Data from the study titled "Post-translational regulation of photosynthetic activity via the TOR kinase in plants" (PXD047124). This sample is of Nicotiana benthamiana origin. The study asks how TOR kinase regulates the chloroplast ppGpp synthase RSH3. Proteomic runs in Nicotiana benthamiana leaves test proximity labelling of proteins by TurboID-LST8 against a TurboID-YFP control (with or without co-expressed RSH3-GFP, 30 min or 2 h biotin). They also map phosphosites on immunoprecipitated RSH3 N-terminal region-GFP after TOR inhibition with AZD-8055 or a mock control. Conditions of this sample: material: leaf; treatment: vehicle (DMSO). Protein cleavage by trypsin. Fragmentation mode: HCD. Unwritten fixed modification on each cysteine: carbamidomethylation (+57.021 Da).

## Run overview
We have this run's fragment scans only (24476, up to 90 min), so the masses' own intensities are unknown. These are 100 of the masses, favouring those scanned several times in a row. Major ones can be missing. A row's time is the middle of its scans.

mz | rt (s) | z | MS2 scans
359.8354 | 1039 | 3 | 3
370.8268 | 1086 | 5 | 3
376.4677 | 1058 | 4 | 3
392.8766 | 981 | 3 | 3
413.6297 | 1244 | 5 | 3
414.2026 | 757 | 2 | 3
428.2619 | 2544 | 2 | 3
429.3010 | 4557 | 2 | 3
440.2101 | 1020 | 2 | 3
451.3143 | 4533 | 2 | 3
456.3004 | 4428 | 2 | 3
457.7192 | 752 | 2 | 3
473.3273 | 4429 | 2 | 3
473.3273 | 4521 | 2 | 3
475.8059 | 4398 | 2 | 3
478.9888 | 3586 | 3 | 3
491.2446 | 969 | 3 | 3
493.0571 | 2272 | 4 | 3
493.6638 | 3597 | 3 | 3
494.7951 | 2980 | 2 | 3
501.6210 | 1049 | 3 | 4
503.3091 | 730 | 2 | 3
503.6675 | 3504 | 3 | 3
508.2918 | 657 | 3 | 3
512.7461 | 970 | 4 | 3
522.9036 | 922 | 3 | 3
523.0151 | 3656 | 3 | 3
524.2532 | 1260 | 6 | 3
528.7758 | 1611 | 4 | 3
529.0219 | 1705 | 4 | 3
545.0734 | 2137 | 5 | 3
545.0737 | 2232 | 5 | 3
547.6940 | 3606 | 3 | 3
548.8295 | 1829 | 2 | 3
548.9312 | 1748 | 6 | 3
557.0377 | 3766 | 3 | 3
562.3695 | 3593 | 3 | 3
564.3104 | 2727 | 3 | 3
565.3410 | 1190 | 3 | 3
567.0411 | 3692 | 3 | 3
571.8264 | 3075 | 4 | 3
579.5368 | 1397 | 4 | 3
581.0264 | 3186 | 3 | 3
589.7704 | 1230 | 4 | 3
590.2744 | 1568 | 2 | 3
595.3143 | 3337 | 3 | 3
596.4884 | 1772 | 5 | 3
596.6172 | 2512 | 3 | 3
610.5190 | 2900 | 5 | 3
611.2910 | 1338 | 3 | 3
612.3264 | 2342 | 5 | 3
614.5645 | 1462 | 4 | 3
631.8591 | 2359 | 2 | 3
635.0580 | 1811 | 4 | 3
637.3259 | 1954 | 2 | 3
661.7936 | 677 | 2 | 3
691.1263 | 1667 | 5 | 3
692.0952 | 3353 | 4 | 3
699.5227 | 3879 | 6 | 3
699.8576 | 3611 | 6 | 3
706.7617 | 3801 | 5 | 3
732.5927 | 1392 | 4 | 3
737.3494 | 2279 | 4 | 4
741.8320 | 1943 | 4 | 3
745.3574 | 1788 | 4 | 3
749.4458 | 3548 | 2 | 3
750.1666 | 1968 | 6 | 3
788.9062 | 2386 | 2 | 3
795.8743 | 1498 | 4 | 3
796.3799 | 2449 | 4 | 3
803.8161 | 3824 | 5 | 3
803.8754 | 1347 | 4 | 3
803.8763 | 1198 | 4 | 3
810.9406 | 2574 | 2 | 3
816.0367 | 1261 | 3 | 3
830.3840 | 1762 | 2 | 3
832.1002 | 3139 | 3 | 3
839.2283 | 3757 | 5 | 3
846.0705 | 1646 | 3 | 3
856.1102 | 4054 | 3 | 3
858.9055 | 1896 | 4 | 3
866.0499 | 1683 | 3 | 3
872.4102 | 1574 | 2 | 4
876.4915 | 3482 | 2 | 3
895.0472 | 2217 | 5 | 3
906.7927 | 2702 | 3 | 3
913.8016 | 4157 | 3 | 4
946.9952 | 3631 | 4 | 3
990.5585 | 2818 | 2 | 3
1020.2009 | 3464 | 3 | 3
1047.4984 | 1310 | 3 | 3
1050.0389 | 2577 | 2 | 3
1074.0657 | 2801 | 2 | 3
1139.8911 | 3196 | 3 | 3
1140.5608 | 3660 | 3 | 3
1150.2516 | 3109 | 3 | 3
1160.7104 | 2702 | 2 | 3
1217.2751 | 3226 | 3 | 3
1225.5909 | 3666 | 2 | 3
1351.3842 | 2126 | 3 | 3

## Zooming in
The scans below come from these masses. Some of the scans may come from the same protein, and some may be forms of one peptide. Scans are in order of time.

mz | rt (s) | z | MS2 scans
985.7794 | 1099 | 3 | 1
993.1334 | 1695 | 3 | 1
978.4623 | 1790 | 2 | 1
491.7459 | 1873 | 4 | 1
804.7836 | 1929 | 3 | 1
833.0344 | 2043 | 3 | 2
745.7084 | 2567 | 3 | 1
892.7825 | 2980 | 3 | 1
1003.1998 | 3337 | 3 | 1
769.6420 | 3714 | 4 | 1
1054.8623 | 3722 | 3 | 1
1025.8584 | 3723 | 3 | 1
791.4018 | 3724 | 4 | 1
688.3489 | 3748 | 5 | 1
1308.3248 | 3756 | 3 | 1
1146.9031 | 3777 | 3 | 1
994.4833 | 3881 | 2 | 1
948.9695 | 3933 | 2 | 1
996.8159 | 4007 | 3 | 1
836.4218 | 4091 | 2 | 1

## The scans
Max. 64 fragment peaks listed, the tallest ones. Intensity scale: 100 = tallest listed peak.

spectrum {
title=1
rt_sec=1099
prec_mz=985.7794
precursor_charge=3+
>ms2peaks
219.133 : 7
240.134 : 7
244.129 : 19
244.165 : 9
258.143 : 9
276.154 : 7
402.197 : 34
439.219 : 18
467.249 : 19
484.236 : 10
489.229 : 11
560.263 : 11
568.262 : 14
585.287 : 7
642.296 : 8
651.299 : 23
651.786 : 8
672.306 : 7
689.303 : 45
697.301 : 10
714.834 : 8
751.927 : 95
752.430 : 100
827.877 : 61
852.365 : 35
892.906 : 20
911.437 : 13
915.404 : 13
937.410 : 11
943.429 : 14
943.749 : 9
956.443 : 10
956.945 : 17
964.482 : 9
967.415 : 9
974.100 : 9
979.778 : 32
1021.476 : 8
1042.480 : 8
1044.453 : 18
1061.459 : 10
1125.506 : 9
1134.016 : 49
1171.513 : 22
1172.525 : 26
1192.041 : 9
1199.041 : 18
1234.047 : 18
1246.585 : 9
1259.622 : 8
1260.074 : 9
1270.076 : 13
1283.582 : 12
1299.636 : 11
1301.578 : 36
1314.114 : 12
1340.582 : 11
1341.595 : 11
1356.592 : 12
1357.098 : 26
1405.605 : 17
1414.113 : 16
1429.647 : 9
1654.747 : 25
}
Assignment: not identified

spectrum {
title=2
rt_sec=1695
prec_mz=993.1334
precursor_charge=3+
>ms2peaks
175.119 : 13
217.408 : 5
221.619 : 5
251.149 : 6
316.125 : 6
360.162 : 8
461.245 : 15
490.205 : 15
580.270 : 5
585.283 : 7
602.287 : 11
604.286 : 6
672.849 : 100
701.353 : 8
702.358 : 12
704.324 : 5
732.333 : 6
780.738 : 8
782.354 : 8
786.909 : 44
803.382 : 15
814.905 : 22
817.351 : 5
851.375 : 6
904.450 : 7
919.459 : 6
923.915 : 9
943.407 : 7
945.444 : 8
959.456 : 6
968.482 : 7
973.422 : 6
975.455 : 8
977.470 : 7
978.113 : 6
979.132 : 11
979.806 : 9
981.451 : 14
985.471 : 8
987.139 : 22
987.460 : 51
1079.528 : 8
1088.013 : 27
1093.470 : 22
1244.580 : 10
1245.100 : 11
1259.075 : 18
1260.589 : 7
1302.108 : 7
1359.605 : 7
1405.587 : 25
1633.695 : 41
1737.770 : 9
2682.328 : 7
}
Assignment: SMRDAIEGMNGQDLDGRNITVNEAQSR
Posterior probability: 0.80
Could also be: AM[Oxidation]RDAIEGMNGQDLDGRNITVNEAQSR (prob. 0.10)
Marked peaks, taking the likeliest candidate: 672.849 y12(2+) | 987.460 precursor-17(3+) | 786.909 y14(2+) | 1633.695 b15 | 1088.013 b20(2+) | 1405.587 b13 | 987.139 precursor-18(3+) | 1259.075 b23(2+) | 461.245 y4 | 490.205 b4 | 803.382 b7 | 175.119 y1 | 1244.580 y23(2+) | 923.915 b17(2+) | 985.471 y18-17(2+) | 1302.108 y24(2+) | 904.450 y8 | 973.422 b9-18 | 704.324 y6 | 817.351 b15(2+)

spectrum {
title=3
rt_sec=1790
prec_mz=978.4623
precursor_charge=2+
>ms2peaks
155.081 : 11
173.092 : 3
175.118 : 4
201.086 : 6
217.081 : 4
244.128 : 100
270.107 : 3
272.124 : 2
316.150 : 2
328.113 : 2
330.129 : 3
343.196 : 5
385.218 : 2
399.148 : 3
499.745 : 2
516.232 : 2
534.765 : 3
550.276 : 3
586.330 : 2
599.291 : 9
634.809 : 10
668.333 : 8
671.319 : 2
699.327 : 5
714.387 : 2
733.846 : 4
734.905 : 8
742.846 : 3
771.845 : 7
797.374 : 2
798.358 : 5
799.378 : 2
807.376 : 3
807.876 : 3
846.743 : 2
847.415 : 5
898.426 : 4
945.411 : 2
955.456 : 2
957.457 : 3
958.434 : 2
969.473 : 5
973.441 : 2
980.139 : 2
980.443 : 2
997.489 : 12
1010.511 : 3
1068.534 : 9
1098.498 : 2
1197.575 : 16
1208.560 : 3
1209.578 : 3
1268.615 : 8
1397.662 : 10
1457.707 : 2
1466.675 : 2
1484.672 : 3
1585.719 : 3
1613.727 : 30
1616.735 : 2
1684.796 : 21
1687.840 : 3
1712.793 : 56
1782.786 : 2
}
Assignment: LDRPADETVAEAESEVPGA
Posterior probability: 0.75
Could also be: none
Marked peaks: 244.128 y3 | 1712.793 b16 | 1613.727 b15 | 1684.796 a16 | 1197.575 b11 | 997.489 b9 | 155.081 int(PG) | 1397.662 b13 | 634.809 b12(2+) | 599.291 b11(2+) | 1068.534 b10 | 1268.615 b12 | 668.333 b6 | 201.086 int(AE) | 798.358 b15-18(2+) | 969.473 precursor-18(2+) | 699.327 b13(2+) | 343.196 y4 | 898.426 b8 | 733.846 b14-18(2+) | 217.081 int(ES) | 534.765 b10(2+) | 1484.672 b14 | 807.876 b15(2+) M+1 | 742.846 b14(2+) | 807.376 b15(2+) | 173.092 int(AE-28) | 330.129 int(EAE) | 385.218 b3 | 1466.675 b14-18 | 316.150 int(SEV) | 797.374 b7 | 272.124 int(AEA)

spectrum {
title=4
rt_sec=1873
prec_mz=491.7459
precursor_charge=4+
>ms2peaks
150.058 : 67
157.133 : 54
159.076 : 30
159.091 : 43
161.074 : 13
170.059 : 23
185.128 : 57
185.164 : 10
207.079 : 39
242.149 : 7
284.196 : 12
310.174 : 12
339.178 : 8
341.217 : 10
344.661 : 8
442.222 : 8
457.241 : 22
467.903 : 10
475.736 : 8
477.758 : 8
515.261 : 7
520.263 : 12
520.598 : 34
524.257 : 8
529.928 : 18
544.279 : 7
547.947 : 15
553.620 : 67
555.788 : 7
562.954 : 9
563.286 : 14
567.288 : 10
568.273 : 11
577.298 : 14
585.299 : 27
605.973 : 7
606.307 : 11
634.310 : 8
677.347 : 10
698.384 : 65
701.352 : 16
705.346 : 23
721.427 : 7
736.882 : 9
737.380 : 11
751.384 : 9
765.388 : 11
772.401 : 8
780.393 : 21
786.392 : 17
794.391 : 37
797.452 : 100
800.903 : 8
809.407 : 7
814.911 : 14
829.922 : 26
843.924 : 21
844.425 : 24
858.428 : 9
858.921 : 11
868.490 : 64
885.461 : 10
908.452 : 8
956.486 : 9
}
Assignment: unknown

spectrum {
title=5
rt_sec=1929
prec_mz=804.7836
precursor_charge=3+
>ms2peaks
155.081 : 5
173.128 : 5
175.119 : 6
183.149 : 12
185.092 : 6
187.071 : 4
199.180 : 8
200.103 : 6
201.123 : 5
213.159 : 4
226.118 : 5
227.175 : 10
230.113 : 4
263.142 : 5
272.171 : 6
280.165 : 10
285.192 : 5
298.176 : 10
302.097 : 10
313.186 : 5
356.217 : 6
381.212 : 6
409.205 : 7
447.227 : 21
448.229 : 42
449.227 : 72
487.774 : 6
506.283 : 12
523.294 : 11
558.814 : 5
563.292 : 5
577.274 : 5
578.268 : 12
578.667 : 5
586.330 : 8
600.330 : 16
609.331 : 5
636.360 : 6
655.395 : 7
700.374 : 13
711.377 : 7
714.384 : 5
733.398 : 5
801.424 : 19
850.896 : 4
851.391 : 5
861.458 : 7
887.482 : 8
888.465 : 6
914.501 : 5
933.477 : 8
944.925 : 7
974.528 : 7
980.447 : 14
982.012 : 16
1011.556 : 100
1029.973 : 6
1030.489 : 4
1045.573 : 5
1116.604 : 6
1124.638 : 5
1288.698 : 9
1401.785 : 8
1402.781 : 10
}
Assignment: AGALPSHVQLAATALPITGTQAAPR
Posterior probability: 0.99
Could also be: none
Marked peaks: 1011.556 y10 | 801.424 y8 | 600.330 b13-18(2+) | 700.374 y7 | 506.283 y10(2+) | 523.294 b11(2+) | 298.176 int(LPS) | 280.165 int(LPS-18) | 1402.781 b15 M+1 | 1288.698 b14 | 1401.785 b15 | 861.458 b9 | 711.377 y15-17(2+) | 974.528 b10 | 175.119 y1 | 272.171 y2 | 185.092 int(PS) | 200.103 b3 | 487.774 b10(2+) | 1116.604 b12 | 1124.638 y11 | 733.398 b8 | 914.501 y9 | 609.331 b13(2+) | 285.192 a4 | 558.814 b12(2+) | 313.186 b4 | 263.142 y5-17(2+) | 1045.573 b11 | 230.113 int(TQ)

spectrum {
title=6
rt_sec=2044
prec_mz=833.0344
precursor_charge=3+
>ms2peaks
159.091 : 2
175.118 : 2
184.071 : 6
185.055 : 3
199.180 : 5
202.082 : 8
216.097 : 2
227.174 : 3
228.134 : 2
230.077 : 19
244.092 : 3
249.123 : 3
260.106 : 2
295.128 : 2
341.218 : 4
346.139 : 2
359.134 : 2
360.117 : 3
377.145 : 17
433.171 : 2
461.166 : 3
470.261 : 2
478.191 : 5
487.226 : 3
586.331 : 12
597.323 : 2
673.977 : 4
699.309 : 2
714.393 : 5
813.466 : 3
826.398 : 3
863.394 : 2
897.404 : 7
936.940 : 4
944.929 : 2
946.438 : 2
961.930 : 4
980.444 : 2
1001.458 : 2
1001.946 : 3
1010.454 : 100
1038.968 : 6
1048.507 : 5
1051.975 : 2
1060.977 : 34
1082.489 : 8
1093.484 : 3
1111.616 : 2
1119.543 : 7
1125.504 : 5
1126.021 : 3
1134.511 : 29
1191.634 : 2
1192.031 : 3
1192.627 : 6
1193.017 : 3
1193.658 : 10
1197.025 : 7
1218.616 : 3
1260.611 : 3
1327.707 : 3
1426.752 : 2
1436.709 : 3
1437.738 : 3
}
Assignment: NDFTPEEEEEVRRENAWAFE
Posterior probability: 0.90
Could also be: none
Marked peaks: 1010.454 y16(2+) | 1060.977 y17(2+) | 1134.511 y18(2+) | 230.077 b2 | 377.145 b3 | 202.082 a2 | 897.404 y14(2+) | 478.191 b4 | 1125.504 y18-18(2+) | 961.930 y15(2+) | 1192.031 y19(2+) | 249.123 int(FT) | 360.117 b3-17 | 1001.946 y16-17(2+) | 461.166 b4-17 | 244.092 int(EN) | 1260.611 y10-17 | 216.097 int(EN-28) | 295.128 y2 | 1051.975 y17-18(2+) | 159.091 imm(W) | 359.134 b3-18

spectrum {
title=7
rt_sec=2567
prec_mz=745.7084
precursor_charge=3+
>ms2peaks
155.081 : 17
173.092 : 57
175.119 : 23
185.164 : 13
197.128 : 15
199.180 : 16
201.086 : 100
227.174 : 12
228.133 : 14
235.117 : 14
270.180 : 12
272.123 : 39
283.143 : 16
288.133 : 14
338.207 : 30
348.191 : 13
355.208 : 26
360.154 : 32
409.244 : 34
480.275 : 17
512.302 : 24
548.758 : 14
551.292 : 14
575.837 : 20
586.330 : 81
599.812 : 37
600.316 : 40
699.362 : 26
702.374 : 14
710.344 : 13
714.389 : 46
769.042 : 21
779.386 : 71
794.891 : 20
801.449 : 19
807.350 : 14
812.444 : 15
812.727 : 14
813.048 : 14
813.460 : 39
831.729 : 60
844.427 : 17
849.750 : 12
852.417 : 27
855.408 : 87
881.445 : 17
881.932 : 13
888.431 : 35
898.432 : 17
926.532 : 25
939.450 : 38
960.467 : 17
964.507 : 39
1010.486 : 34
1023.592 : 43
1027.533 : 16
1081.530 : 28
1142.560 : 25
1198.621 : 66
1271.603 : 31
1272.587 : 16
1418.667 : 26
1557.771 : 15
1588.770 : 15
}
Assignment: AEAYLVGLFEDTNLCAIHAK
Posterior probability: 0.99
Could also be: none
Marked peaks: 201.086 b2 | 173.092 a2 | 964.507 b9 | 272.123 b3 | 1271.603 y11 | 699.362 y6 | 355.208 y3 | 1418.667 y12 | 1142.560 y10 | 794.891 y14(2+) | 844.427 y15(2+) | 1027.533 y9 | 812.444 y7 | 1588.770 y14 | 348.191 int(AYL) | 270.180 int(LVG)

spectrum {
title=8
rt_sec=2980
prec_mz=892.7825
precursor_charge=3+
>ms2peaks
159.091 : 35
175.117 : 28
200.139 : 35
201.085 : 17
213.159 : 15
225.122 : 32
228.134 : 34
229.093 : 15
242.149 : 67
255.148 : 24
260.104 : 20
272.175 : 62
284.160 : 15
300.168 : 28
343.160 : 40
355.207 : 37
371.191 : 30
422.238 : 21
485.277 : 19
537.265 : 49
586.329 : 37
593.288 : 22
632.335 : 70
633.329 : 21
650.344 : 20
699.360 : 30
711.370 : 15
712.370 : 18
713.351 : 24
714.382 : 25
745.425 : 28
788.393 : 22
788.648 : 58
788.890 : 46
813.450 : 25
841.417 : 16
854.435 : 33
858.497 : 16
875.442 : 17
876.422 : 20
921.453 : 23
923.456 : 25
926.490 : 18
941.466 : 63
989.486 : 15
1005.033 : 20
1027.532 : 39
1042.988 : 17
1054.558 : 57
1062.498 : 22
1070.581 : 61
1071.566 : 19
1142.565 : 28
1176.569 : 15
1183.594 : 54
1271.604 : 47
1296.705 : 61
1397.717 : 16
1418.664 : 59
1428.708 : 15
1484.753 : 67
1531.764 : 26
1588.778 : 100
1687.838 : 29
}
Relative to scan 7, the neutral mass is about 441.22 Da heavier. The peaks in common include that scan's y3, y6, y9, y10, y11, y12 and y14. Moved by the same mass: that scan's b3 to 713.351 (b7 here).
Assignment: LQEAAEAYLVGLFEDTNLCAIHAK
Posterior probability: 0.99
Could also be: none
Marked peaks: 1588.778 y14 | 242.149 b2 | 1418.664 y12 | 1271.604 y11 | 343.160 int(AAEA) | 1027.532 y9 | 355.207 y3 | 200.139 y2-18 | 225.122 b2-17 | 699.360 y6 | 371.191 b3 | 1687.838 y15 | 1142.565 y10 | 1531.764 y13 | 713.351 b7 | 876.422 b8 | 926.490 y8 | 989.486 b9

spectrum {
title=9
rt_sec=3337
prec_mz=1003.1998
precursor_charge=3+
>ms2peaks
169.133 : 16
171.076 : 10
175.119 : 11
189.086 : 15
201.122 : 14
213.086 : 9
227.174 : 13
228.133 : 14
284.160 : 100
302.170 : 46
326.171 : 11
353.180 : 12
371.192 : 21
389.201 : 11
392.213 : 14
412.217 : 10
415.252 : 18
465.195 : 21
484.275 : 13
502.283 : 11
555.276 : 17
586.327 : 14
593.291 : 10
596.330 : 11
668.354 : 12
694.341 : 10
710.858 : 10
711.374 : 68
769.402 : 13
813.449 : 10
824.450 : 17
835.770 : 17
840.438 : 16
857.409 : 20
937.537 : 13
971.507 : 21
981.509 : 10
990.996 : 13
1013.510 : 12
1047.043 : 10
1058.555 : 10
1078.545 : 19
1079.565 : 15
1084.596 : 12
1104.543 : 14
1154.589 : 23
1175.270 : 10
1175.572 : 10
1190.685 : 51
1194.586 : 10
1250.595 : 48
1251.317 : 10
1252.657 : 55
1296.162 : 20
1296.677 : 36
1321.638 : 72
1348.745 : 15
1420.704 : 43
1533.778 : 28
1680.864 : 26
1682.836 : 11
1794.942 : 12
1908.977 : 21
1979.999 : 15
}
Assignment: STILSPVSQLADLFLVAGDTHATLYTGSK isolated at M+2
Posterior probability: 0.99
Could also be: none
Marked peaks: 284.160 b3-18 | 1321.638 y13 | 1252.657 y24(2+) | 1250.595 y12 | 302.170 b3 | 1420.704 y14 | 1533.778 y15 | 1680.864 y16 | 1154.589 y22(2+) | 1908.977 y18 | 371.192 int(SPVS) | 1296.162 y25(2+) | 1078.545 y10 | 415.252 b4 | 555.276 y5 | 840.438 y8 | 1979.999 y19 | 189.086 b2 | 201.122 int(LS) | 392.213 y4 | 228.133 int(VAG) | 769.402 y7 | 227.174 int(IL) | 484.275 b5-18 | 668.354 y6 | 502.283 b5 | 326.171 y6-17(2+) | 171.076 b2-18 | 981.509 y19-18(2+) | 1175.572 y11-18 | 710.858 y14(2+) | 1047.043 y20(2+) | 412.217 y8-17(2+)

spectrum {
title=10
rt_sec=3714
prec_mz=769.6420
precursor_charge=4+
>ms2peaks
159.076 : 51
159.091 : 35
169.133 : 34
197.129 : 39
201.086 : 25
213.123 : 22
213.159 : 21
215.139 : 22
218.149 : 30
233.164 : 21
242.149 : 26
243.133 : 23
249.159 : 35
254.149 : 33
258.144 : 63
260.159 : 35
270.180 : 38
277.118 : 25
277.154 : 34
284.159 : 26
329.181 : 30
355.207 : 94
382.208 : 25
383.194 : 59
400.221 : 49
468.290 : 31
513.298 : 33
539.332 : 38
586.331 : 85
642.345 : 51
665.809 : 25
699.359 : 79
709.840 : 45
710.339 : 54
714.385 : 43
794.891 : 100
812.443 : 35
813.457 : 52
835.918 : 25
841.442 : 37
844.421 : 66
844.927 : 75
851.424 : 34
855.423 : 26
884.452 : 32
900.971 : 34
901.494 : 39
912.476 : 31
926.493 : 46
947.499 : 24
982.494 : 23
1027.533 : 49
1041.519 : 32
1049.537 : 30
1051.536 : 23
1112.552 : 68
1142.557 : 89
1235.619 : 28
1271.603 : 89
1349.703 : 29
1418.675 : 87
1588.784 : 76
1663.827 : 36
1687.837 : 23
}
Relative to scan 8, the neutral mass is about 399.21 Da heavier. Shared peaks include scan 8's y6, y8, y9, y10, y11, y12, y14 and y15. Moved by the same mass: scan 8's b7 to 1112.552 (b12 here).
Assignment: SAVAALQEAAEAYLVGLFEDTNLCAIHAK
Posterior probability: 0.99
Could also be: none
Marked peaks: 794.891 y14(2+) | 355.207 y3 | 1142.557 y10 | 1271.603 y11 | 1418.675 y12 | 699.359 y6 | 1588.784 y14 | 844.927 y15(2+) M+1 | 1112.552 b12 | 844.421 y15(2+) | 258.144 b3 | 710.339 y12(2+) M+1 | 159.076 b2 | 400.221 b5 | 1027.533 y9 | 926.493 y8 | 709.840 y12(2+) | 270.180 int(LVG) | 539.332 y5 | 841.442 b9 | 812.443 y7 | 249.159 int(YL-28) | 277.154 int(YL) | 900.971 y16(2+) | 513.298 b6 | 1041.519 b11 | 912.476 b10 | 468.290 y4 | 329.181 b4 | 218.149 y2 | 242.149 int(LQ) | 277.118 int(FE) | 835.918 y15-17(2+) | 201.086 int(EA) | 382.208 b5-18 | 1687.837 y15 | 982.494 y17(2+) | 213.159 int(LV)

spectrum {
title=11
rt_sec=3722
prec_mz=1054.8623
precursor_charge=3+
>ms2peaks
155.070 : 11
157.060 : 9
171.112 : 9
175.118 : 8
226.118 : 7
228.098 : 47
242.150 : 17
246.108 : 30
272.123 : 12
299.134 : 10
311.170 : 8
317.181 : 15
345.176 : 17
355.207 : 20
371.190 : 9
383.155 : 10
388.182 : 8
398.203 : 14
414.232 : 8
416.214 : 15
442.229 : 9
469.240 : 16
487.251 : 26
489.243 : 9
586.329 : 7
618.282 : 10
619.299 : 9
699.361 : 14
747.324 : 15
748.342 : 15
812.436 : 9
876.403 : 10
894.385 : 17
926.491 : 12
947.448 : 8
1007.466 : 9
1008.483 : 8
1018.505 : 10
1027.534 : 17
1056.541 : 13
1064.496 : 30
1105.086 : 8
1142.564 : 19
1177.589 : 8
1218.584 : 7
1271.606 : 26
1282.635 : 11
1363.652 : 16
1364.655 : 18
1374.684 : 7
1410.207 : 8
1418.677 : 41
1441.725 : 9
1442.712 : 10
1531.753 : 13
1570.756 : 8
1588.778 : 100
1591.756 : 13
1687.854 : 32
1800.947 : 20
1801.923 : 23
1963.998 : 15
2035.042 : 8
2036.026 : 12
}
Against scan 10, this peptide measures about 87.03 Da heavier. Recurring here: that scan's y7, y8, y9, y10, y11, y12, y14 and y15. Moved by the same mass: that scan's b2 to 246.108 (b3 here), b3 to 345.176 (b4 here), b4 to 416.214 (b5 here), b5 to 487.251 (b6 here).
Assignment: SSAVAALQEAAEAYLVGLFEDTNLCAIHAK
Posterior probability: 0.99
Could also be: none
Marked peaks: 1588.778 y14 | 228.098 b3-18 | 1418.677 y12 | 1687.854 y15 | 246.108 b3 | 1271.606 y11 | 487.251 b6 | 355.207 y3 | 1800.947 y16 | 1142.564 y10 | 242.150 int(LQ) | 345.176 b4 | 1027.534 y9 | 469.240 b6-18 | 1963.998 y17 | 317.181 a4 | 416.214 b5 | 699.361 y6 | 398.203 b5-18 | 1531.753 y13 | 926.491 y8 | 272.123 int(EAA) | 812.436 y7 | 171.112 int(AV) | 442.229 int(ALQE) | 371.190 int(LQE) | 157.060 b2-18 | 2035.042 y18 | 1570.756 y14-18

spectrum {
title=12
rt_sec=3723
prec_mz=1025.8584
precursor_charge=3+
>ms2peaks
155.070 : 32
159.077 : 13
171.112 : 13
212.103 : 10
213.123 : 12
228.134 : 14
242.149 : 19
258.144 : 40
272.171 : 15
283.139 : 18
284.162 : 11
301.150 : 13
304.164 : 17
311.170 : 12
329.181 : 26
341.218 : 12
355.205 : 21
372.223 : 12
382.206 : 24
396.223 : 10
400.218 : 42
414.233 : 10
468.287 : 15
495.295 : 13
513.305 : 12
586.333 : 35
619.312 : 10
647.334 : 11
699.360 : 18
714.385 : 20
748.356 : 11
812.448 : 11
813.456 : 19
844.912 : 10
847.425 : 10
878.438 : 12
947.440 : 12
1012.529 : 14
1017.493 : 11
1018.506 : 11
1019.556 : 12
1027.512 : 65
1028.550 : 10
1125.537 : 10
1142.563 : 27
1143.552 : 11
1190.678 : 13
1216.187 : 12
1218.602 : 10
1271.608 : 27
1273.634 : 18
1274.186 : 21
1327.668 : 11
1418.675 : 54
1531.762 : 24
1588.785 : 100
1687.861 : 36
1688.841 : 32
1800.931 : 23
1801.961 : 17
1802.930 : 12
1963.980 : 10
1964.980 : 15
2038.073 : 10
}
The same neutral mass as scan 10, at another charge and at about the same time. The peaks in common include that scan's y4, y6, y7, y10, y11, y12, y14 and y15.
Assignment: SAVAALQEAAEAYLVGLFEDTNLCAIHAK
Posterior probability: 0.99
Could also be: none
Marked peaks: 1588.785 y14 | 1418.675 y12 | 400.218 b5 | 258.144 b3 | 1687.861 y15 | 1142.563 y10 | 1271.608 y11 | 329.181 b4 | 382.206 b5-18 | 1531.762 y13 | 1800.931 y16 | 355.205 y3 | 242.149 int(LQ) | 1273.634 y23-17(2+) | 699.360 y6 | 468.287 y4 | 1964.980 y17 M+1 | 228.134 int(NL) | 171.112 int(AV) | 495.295 b6-18 | 159.077 b2 | 513.305 b6 | 311.170 b4-18 | 372.223 a5 | 812.448 y7 | 1125.537 y10-17 | 1963.980 y17

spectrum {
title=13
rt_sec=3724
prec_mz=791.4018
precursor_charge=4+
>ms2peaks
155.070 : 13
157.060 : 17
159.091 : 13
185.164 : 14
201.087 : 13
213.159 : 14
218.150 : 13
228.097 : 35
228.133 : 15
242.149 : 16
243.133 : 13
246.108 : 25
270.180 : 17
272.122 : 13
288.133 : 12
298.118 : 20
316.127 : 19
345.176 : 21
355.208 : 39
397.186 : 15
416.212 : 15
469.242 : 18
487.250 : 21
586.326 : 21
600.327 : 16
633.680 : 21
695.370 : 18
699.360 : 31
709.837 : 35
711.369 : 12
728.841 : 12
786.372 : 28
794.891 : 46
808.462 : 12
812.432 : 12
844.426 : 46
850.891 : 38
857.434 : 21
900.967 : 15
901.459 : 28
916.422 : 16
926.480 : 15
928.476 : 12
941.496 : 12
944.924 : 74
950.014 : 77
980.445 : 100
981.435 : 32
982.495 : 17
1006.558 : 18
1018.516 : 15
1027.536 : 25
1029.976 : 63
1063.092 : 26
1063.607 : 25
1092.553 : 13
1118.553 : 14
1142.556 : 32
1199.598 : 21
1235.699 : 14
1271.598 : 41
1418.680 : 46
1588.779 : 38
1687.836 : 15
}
The same neutral mass as scan 11, at another charge and at about the same time. Shared peaks include that scan's y7, y8, y9, y10, y11, y12, y14 and y15.
Assignment: SSAVAALQEAAEAYLVGLFEDTNLCAIHAK
Posterior probability: 0.99
Could also be: none
Marked peaks: 794.891 y14(2+) | 1418.680 y12 | 844.426 y15(2+) | 1271.598 y11 | 355.208 y3 | 1588.779 y14 | 228.097 b3-18 | 709.837 y12(2+) | 1142.556 y10 | 699.360 y6 | 786.372 y14-17(2+) | 246.108 b3 | 1027.536 y9 | 1199.598 b13 | 487.250 b6 | 857.434 b9 | 345.176 b4 | 469.242 b6-18 | 982.495 y17(2+) | 270.180 int(LVG) | 157.060 b2-18 | 242.149 int(LQ) | 600.327 b7 | 926.480 y8 | 416.212 b5 | 228.133 int(NL) | 1687.836 y15 | 900.967 y16(2+) | 213.159 int(LV) | 185.164 int(LV-28) | 272.122 int(EAA) | 218.150 y2 | 201.087 int(EA) | 711.369 b8-17 | 812.432 y7 | 928.476 b10

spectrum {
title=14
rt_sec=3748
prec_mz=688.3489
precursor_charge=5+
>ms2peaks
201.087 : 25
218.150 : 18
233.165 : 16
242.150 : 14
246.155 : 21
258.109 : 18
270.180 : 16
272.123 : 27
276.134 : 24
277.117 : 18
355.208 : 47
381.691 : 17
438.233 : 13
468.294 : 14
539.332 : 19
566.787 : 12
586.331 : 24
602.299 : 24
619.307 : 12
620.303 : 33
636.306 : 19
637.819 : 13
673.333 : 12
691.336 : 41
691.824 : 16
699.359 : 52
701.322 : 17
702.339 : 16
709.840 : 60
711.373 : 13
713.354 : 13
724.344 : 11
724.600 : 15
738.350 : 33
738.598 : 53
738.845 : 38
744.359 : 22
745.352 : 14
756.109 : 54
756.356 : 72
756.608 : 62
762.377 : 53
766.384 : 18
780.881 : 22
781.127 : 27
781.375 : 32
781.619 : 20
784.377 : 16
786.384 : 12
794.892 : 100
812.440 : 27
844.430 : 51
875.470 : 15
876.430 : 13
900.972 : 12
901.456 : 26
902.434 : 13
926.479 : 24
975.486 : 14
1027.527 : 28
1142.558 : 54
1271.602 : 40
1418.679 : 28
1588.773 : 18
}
Compared with scan 13, this peptide measures about 275.13 Da heavier. Recurring here: scan 13's y10, y11, y12, y12(2+), y14, y14(2+), y15(2+) and y16(2+). Moved by the same mass: scan 13's b4 to 620.303 (b6 here), b5 to 691.336 (b7 here), b6 to 762.377 (b8 here), b7 to 875.470 (b9 here).
Assignment: FQSSAVAALQEAAEAYLVGLFEDTNLCAIHAK
Posterior probability: 0.99
Could also be: none
Marked peaks: 794.892 y14(2+) | 709.840 y12(2+) | 1142.558 y10 | 762.377 b8 | 699.359 y6 | 844.430 y15(2+) | 355.208 y3 | 691.336 b7 | 1271.602 y11 | 620.303 b6 | 1027.527 y9 | 1418.679 y12 | 272.123 int(EAA) | 812.440 y7 | 201.087 int(EA) | 276.134 b2 | 926.479 y8 | 602.299 b6-18 | 744.359 b8-18 | 636.306 y11(2+) | 539.332 y5 | 218.150 y2 | 258.109 int(QE) | 766.384 y13(2+) | 1588.773 y14 | 277.117 int(FE) | 701.322 y12-17(2+) | 270.180 int(LVG) | 875.470 b9 | 745.352 b8-17 | 242.150 int(LQ) | 468.294 y4 | 673.333 b7-18 | 900.972 y16(2+) | 786.384 y14-17(2+)

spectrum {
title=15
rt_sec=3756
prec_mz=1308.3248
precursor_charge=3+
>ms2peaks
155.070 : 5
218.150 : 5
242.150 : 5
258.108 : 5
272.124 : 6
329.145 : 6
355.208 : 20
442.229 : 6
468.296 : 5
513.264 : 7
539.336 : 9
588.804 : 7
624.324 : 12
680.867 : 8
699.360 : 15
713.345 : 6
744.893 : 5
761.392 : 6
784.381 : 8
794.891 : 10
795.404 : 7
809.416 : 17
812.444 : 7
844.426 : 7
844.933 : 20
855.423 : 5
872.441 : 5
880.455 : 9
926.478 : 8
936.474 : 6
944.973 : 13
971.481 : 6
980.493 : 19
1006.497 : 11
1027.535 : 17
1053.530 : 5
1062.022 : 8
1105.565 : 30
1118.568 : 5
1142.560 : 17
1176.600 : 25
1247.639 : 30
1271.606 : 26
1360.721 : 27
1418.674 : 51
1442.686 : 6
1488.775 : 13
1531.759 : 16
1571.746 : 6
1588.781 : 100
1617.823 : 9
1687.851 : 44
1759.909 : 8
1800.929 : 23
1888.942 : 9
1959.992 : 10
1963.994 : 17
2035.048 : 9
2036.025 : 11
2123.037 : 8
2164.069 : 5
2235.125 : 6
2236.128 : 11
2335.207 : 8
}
Against scan 14, this peptide measures about 485.24 Da heavier. Recurring here: scan 14's y8, y9, y10, y11, y12, y14, y14(2+) and y15(2+). Moved by the same mass: scan 14's b2 to 761.392 (b6 here), b6 to 1105.565 (b10 here), b7 to 1176.600 (b11 here), b8 to 1247.639 (b12 here), b9 to 1360.721 (b13 here).
Assignment: TDLRFQSSAVAALQEAAEAYLVGLFEDTNLCAIHAK
Posterior probability: 0.99
Could also be: none
Marked peaks: 1588.781 y14 | 1418.674 y12 | 1687.851 y15 | 1105.565 b10 | 1247.639 b12 | 1360.721 b13 | 1271.606 y11 | 1176.600 b11 | 1800.929 y16 | 355.208 y3 | 844.933 b16(2+) | 980.493 b19(2+) | 1142.560 y10 | 1027.535 y9 | 1963.994 y17 | 809.416 b15(2+) | 1531.759 y13 | 699.360 y6 | 1488.775 b14 | 944.973 b18(2+) | 624.324 b12(2+) | 1006.497 b9 | 2236.128 b21 | 1959.992 b19 | 794.891 y14(2+) | 1617.823 b15 | 1888.942 b18 | 539.336 y5 | 2035.048 y18 | 880.455 b17(2+) | 1062.022 b20(2+) | 1759.909 b17 | 680.867 b13(2+) | 2335.207 b22 | 926.478 y8 | 2123.037 b20 | 588.804 b11(2+) | 812.444 y7 | 844.426 y15(2+) | 1571.746 y14-17 | 442.229 int(ALQE) | 272.124 int(EAA) | 329.145 int(QEA) | 761.392 b6 | 971.481 b19-18(2+) | 2235.125 y20 | 468.296 y4 | 1118.568 b21(2+) | 258.108 int(QE) | 2164.069 y19 | 242.150 int(LQ) | 218.150 y2 | 744.893 b14(2+)

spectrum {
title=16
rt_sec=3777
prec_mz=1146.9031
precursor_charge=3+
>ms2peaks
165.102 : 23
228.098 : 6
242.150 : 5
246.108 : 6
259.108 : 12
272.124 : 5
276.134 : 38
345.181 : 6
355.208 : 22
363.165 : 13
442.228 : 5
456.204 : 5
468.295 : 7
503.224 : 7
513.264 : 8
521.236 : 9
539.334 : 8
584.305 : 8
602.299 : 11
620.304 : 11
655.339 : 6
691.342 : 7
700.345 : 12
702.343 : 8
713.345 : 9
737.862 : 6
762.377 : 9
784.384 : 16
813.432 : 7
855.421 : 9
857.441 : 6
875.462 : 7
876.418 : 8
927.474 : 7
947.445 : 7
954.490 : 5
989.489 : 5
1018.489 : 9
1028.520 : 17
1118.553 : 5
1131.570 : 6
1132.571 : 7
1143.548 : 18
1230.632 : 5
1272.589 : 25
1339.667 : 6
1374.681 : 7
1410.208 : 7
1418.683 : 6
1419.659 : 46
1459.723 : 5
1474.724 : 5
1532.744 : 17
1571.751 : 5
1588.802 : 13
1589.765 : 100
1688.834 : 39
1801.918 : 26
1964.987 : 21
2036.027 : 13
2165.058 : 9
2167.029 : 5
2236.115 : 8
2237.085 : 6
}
Assignment: FQSSAVAALQEAAEAYLVGLFEDTN[Deamidated]LCAIHAK
Posterior probability: 0.30
Could also be: none
Marked peaks: 1589.765 y14 | 1419.659 y12 | 1688.834 y15 | 276.134 b2 | 1801.918 y16 | 1272.589 y11 | 355.208 y3 | 1964.987 y17 | 1143.548 y10 | 1028.520 y9 | 1532.744 y13 | 2036.027 y18 | 363.165 b3 | 259.108 b2-17 | 620.304 b6 | 602.299 b6-18 | 762.377 b8 | 2165.058 y19 | 521.236 b5 | 2236.115 y20 | 539.334 y5 | 468.295 y4 | 691.342 b7 | 1410.208 y26(2+) | 927.474 y8 | 1132.571 b11 | 503.224 b5-18 | 875.462 b9 | 1374.681 y25(2+) | 246.108 int(SSA) | 228.098 int(SSA-18) | 1474.724 b15 | 242.150 int(LQ) | 442.228 int(ALQE) | 1571.751 y14-18 | 272.124 int(EAA) | 1459.723 y27(2+) | 1118.553 y20(2+)

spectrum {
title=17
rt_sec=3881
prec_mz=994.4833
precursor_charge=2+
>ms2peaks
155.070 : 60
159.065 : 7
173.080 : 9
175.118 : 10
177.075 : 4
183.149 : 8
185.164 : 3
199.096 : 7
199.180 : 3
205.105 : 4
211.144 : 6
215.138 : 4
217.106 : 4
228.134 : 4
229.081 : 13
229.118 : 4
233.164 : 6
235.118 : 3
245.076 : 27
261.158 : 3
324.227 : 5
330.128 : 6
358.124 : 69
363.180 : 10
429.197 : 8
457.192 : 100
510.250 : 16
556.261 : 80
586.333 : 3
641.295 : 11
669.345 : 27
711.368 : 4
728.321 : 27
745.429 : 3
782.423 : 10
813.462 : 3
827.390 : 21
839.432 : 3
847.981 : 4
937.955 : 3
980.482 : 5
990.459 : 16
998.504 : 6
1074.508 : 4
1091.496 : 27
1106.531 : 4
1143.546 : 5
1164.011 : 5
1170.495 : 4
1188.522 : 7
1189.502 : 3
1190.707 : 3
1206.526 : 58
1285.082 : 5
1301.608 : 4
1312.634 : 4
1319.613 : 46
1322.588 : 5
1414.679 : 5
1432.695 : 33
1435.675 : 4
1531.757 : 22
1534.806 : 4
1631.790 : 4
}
Assignment: [Acetyl]-ADEVVLLDTYVSMFGMR
Posterior probability: 0.99
Could also be: none
Marked peaks: 457.192 b4 | 556.261 b5 | 358.124 b3 | 1206.526 y10 | 1319.613 y11 | 1432.695 y12 | 1091.496 y9 | 245.076 int(DE) | 728.321 y6 | 669.345 b6 | 1531.757 y13 | 827.390 y7 | 990.459 y8 | 510.250 y4 | 229.081 b2 | 641.295 y5 | 782.423 b7 | 175.118 y1 | 363.180 y3 | 429.197 a4 | 1188.522 y10-18 | 998.504 b9 | 330.128 a3 | 1143.546 b10-18 | 1414.679 y12-18 | 1301.608 y11-18 | 229.118 int(EV) | 937.955 y16(2+) | 1189.502 y10-17

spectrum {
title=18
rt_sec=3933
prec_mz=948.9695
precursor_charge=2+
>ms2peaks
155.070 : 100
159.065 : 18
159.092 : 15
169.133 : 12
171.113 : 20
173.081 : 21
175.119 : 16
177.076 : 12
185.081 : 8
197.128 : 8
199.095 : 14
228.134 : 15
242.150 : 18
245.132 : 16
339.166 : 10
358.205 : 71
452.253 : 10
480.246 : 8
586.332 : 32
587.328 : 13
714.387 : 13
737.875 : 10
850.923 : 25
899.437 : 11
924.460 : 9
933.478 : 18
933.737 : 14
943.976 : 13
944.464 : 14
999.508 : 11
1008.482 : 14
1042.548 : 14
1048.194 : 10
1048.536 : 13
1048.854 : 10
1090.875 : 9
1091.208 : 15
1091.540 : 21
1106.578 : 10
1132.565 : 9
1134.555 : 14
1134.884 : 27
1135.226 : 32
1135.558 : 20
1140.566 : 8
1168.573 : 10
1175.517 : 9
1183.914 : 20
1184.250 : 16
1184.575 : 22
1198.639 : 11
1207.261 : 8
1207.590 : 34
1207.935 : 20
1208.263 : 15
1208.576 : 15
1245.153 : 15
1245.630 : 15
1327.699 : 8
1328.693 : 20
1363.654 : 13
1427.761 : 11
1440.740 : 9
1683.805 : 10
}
Assignment: unidentified

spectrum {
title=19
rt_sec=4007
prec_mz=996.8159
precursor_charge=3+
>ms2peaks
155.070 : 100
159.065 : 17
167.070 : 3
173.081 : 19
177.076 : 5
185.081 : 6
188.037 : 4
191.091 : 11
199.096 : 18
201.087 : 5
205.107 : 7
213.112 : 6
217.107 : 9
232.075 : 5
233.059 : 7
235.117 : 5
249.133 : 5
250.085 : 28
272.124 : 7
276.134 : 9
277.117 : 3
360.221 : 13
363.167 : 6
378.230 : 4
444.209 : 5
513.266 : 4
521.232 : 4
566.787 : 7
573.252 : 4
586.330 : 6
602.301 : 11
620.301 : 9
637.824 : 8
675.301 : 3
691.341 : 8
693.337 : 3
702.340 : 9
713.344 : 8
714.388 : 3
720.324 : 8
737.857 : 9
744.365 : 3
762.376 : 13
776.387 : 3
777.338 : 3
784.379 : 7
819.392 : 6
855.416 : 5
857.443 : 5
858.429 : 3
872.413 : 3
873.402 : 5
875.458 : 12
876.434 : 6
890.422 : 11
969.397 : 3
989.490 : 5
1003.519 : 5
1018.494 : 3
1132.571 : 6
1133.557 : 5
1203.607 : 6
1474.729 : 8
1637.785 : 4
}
Relative to scan 14, this peptide measures about 449.28 Da lighter. Shared peaks include scan 14's b2, b6, b7, b8 and b9. Shifted by that mass: that scan's y12 to 969.397 (y8 here).
Assignment: FQSSAVAALQEAAEAYLVGLFEDTNLCA
Posterior probability: 0.99
Could also be: none
Marked peaks: 250.085 y2 | 762.376 b8 | 875.458 b9 | 602.301 b6-18 | 276.134 b2 | 620.301 b6 | 691.341 b7 | 1474.729 b15 | 272.124 int(EAA) | 363.167 b3 | 1132.571 b11 | 1203.607 b12 | 232.075 y2-18 | 857.443 b9-18 | 1003.519 b10 | 444.209 int(DTNL) | 521.232 b5 | 1637.785 b16 | 858.429 b9-17 | 969.397 y8 | 744.365 b8-18

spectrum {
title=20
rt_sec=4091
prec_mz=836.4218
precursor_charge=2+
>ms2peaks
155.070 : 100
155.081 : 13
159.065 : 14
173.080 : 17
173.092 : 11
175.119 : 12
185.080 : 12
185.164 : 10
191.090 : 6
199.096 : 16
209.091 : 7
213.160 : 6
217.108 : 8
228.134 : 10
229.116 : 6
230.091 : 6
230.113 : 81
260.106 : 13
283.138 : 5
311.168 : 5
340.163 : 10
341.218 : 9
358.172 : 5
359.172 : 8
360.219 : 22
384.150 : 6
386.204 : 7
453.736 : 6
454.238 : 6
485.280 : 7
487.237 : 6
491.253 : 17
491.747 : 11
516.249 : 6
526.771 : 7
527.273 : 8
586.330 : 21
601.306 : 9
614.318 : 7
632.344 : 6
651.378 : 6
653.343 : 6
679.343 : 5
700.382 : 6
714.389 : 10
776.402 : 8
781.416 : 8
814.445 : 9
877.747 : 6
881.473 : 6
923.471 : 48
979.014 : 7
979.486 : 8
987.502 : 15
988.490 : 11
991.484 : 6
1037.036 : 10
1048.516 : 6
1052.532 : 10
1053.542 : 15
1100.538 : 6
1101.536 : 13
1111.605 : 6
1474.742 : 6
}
Assignment: no confident match

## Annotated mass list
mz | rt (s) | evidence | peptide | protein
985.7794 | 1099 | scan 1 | unassigned | -
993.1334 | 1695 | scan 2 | SMRDAIEGMNGQDLDGRNITVNEAQSR (uncertain) | -
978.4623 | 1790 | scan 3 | LDRPADETVAEAESEVPGA (uncertain) | -
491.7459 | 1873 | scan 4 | unassigned | -
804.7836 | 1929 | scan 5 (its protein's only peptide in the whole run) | AGALPSHVQLAATALPITGTQAAPR | Ribosome biogenesis regulatory protein (A0A1U7W9W2) (rests on one peptide)
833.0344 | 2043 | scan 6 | NDFTPEEEEEVRRENAWAFE | SKP1-like protein (A0A1U7XAB5)
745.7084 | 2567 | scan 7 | AEAYLVGLFEDTNLCAIHAK | B34 (or a close relative)
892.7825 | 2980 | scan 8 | LQEAAEAYLVGLFEDTNLCAIHAK | B34 (or a close relative)
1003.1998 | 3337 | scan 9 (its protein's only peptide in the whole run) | STILSPVSQLADLFLVAGDTHATLYTGSK isolated at M+2 | Phosphoinositide phosphatase SAC9 isoform X1 (A0AC58TMR0) (rests on one peptide)
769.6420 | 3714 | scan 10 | SAVAALQEAAEAYLVGLFEDTNLCAIHAK | B34
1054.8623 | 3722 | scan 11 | SSAVAALQEAAEAYLVGLFEDTNLCAIHAK | B34
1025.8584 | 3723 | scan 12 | SAVAALQEAAEAYLVGLFEDTNLCAIHAK | B34
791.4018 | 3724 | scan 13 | SSAVAALQEAAEAYLVGLFEDTNLCAIHAK | B34
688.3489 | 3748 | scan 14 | FQSSAVAALQEAAEAYLVGLFEDTNLCAIHAK | B34
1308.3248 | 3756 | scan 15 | TDLRFQSSAVAALQEAAEAYLVGLFEDTNLCAIHAK | B34
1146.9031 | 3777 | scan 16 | FQSSAVAALQEAAEAYLVGLFEDTN[Deamidated]LCAIHAK (only a guess) | B34, if the peptide is right
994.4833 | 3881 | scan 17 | [Acetyl]-ADEVVLLDTYVSMFGMR | GSTU4
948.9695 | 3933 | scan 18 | unassigned | -
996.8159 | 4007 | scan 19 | FQSSAVAALQEAAEAYLVGLFEDTNLCA | B34
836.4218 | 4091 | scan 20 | unassigned | -

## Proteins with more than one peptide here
- Scans 7, 8, 10, 11, 12, 13, 14, 15 and 19: 7 peptides of Histone H3.2 (B34, Q76MV0, Nicotiana tabacum). These scans cover residues 81-116 of its 136 residues. 2 of the peptides could also come from a close relative. Scan 16 may belong here too.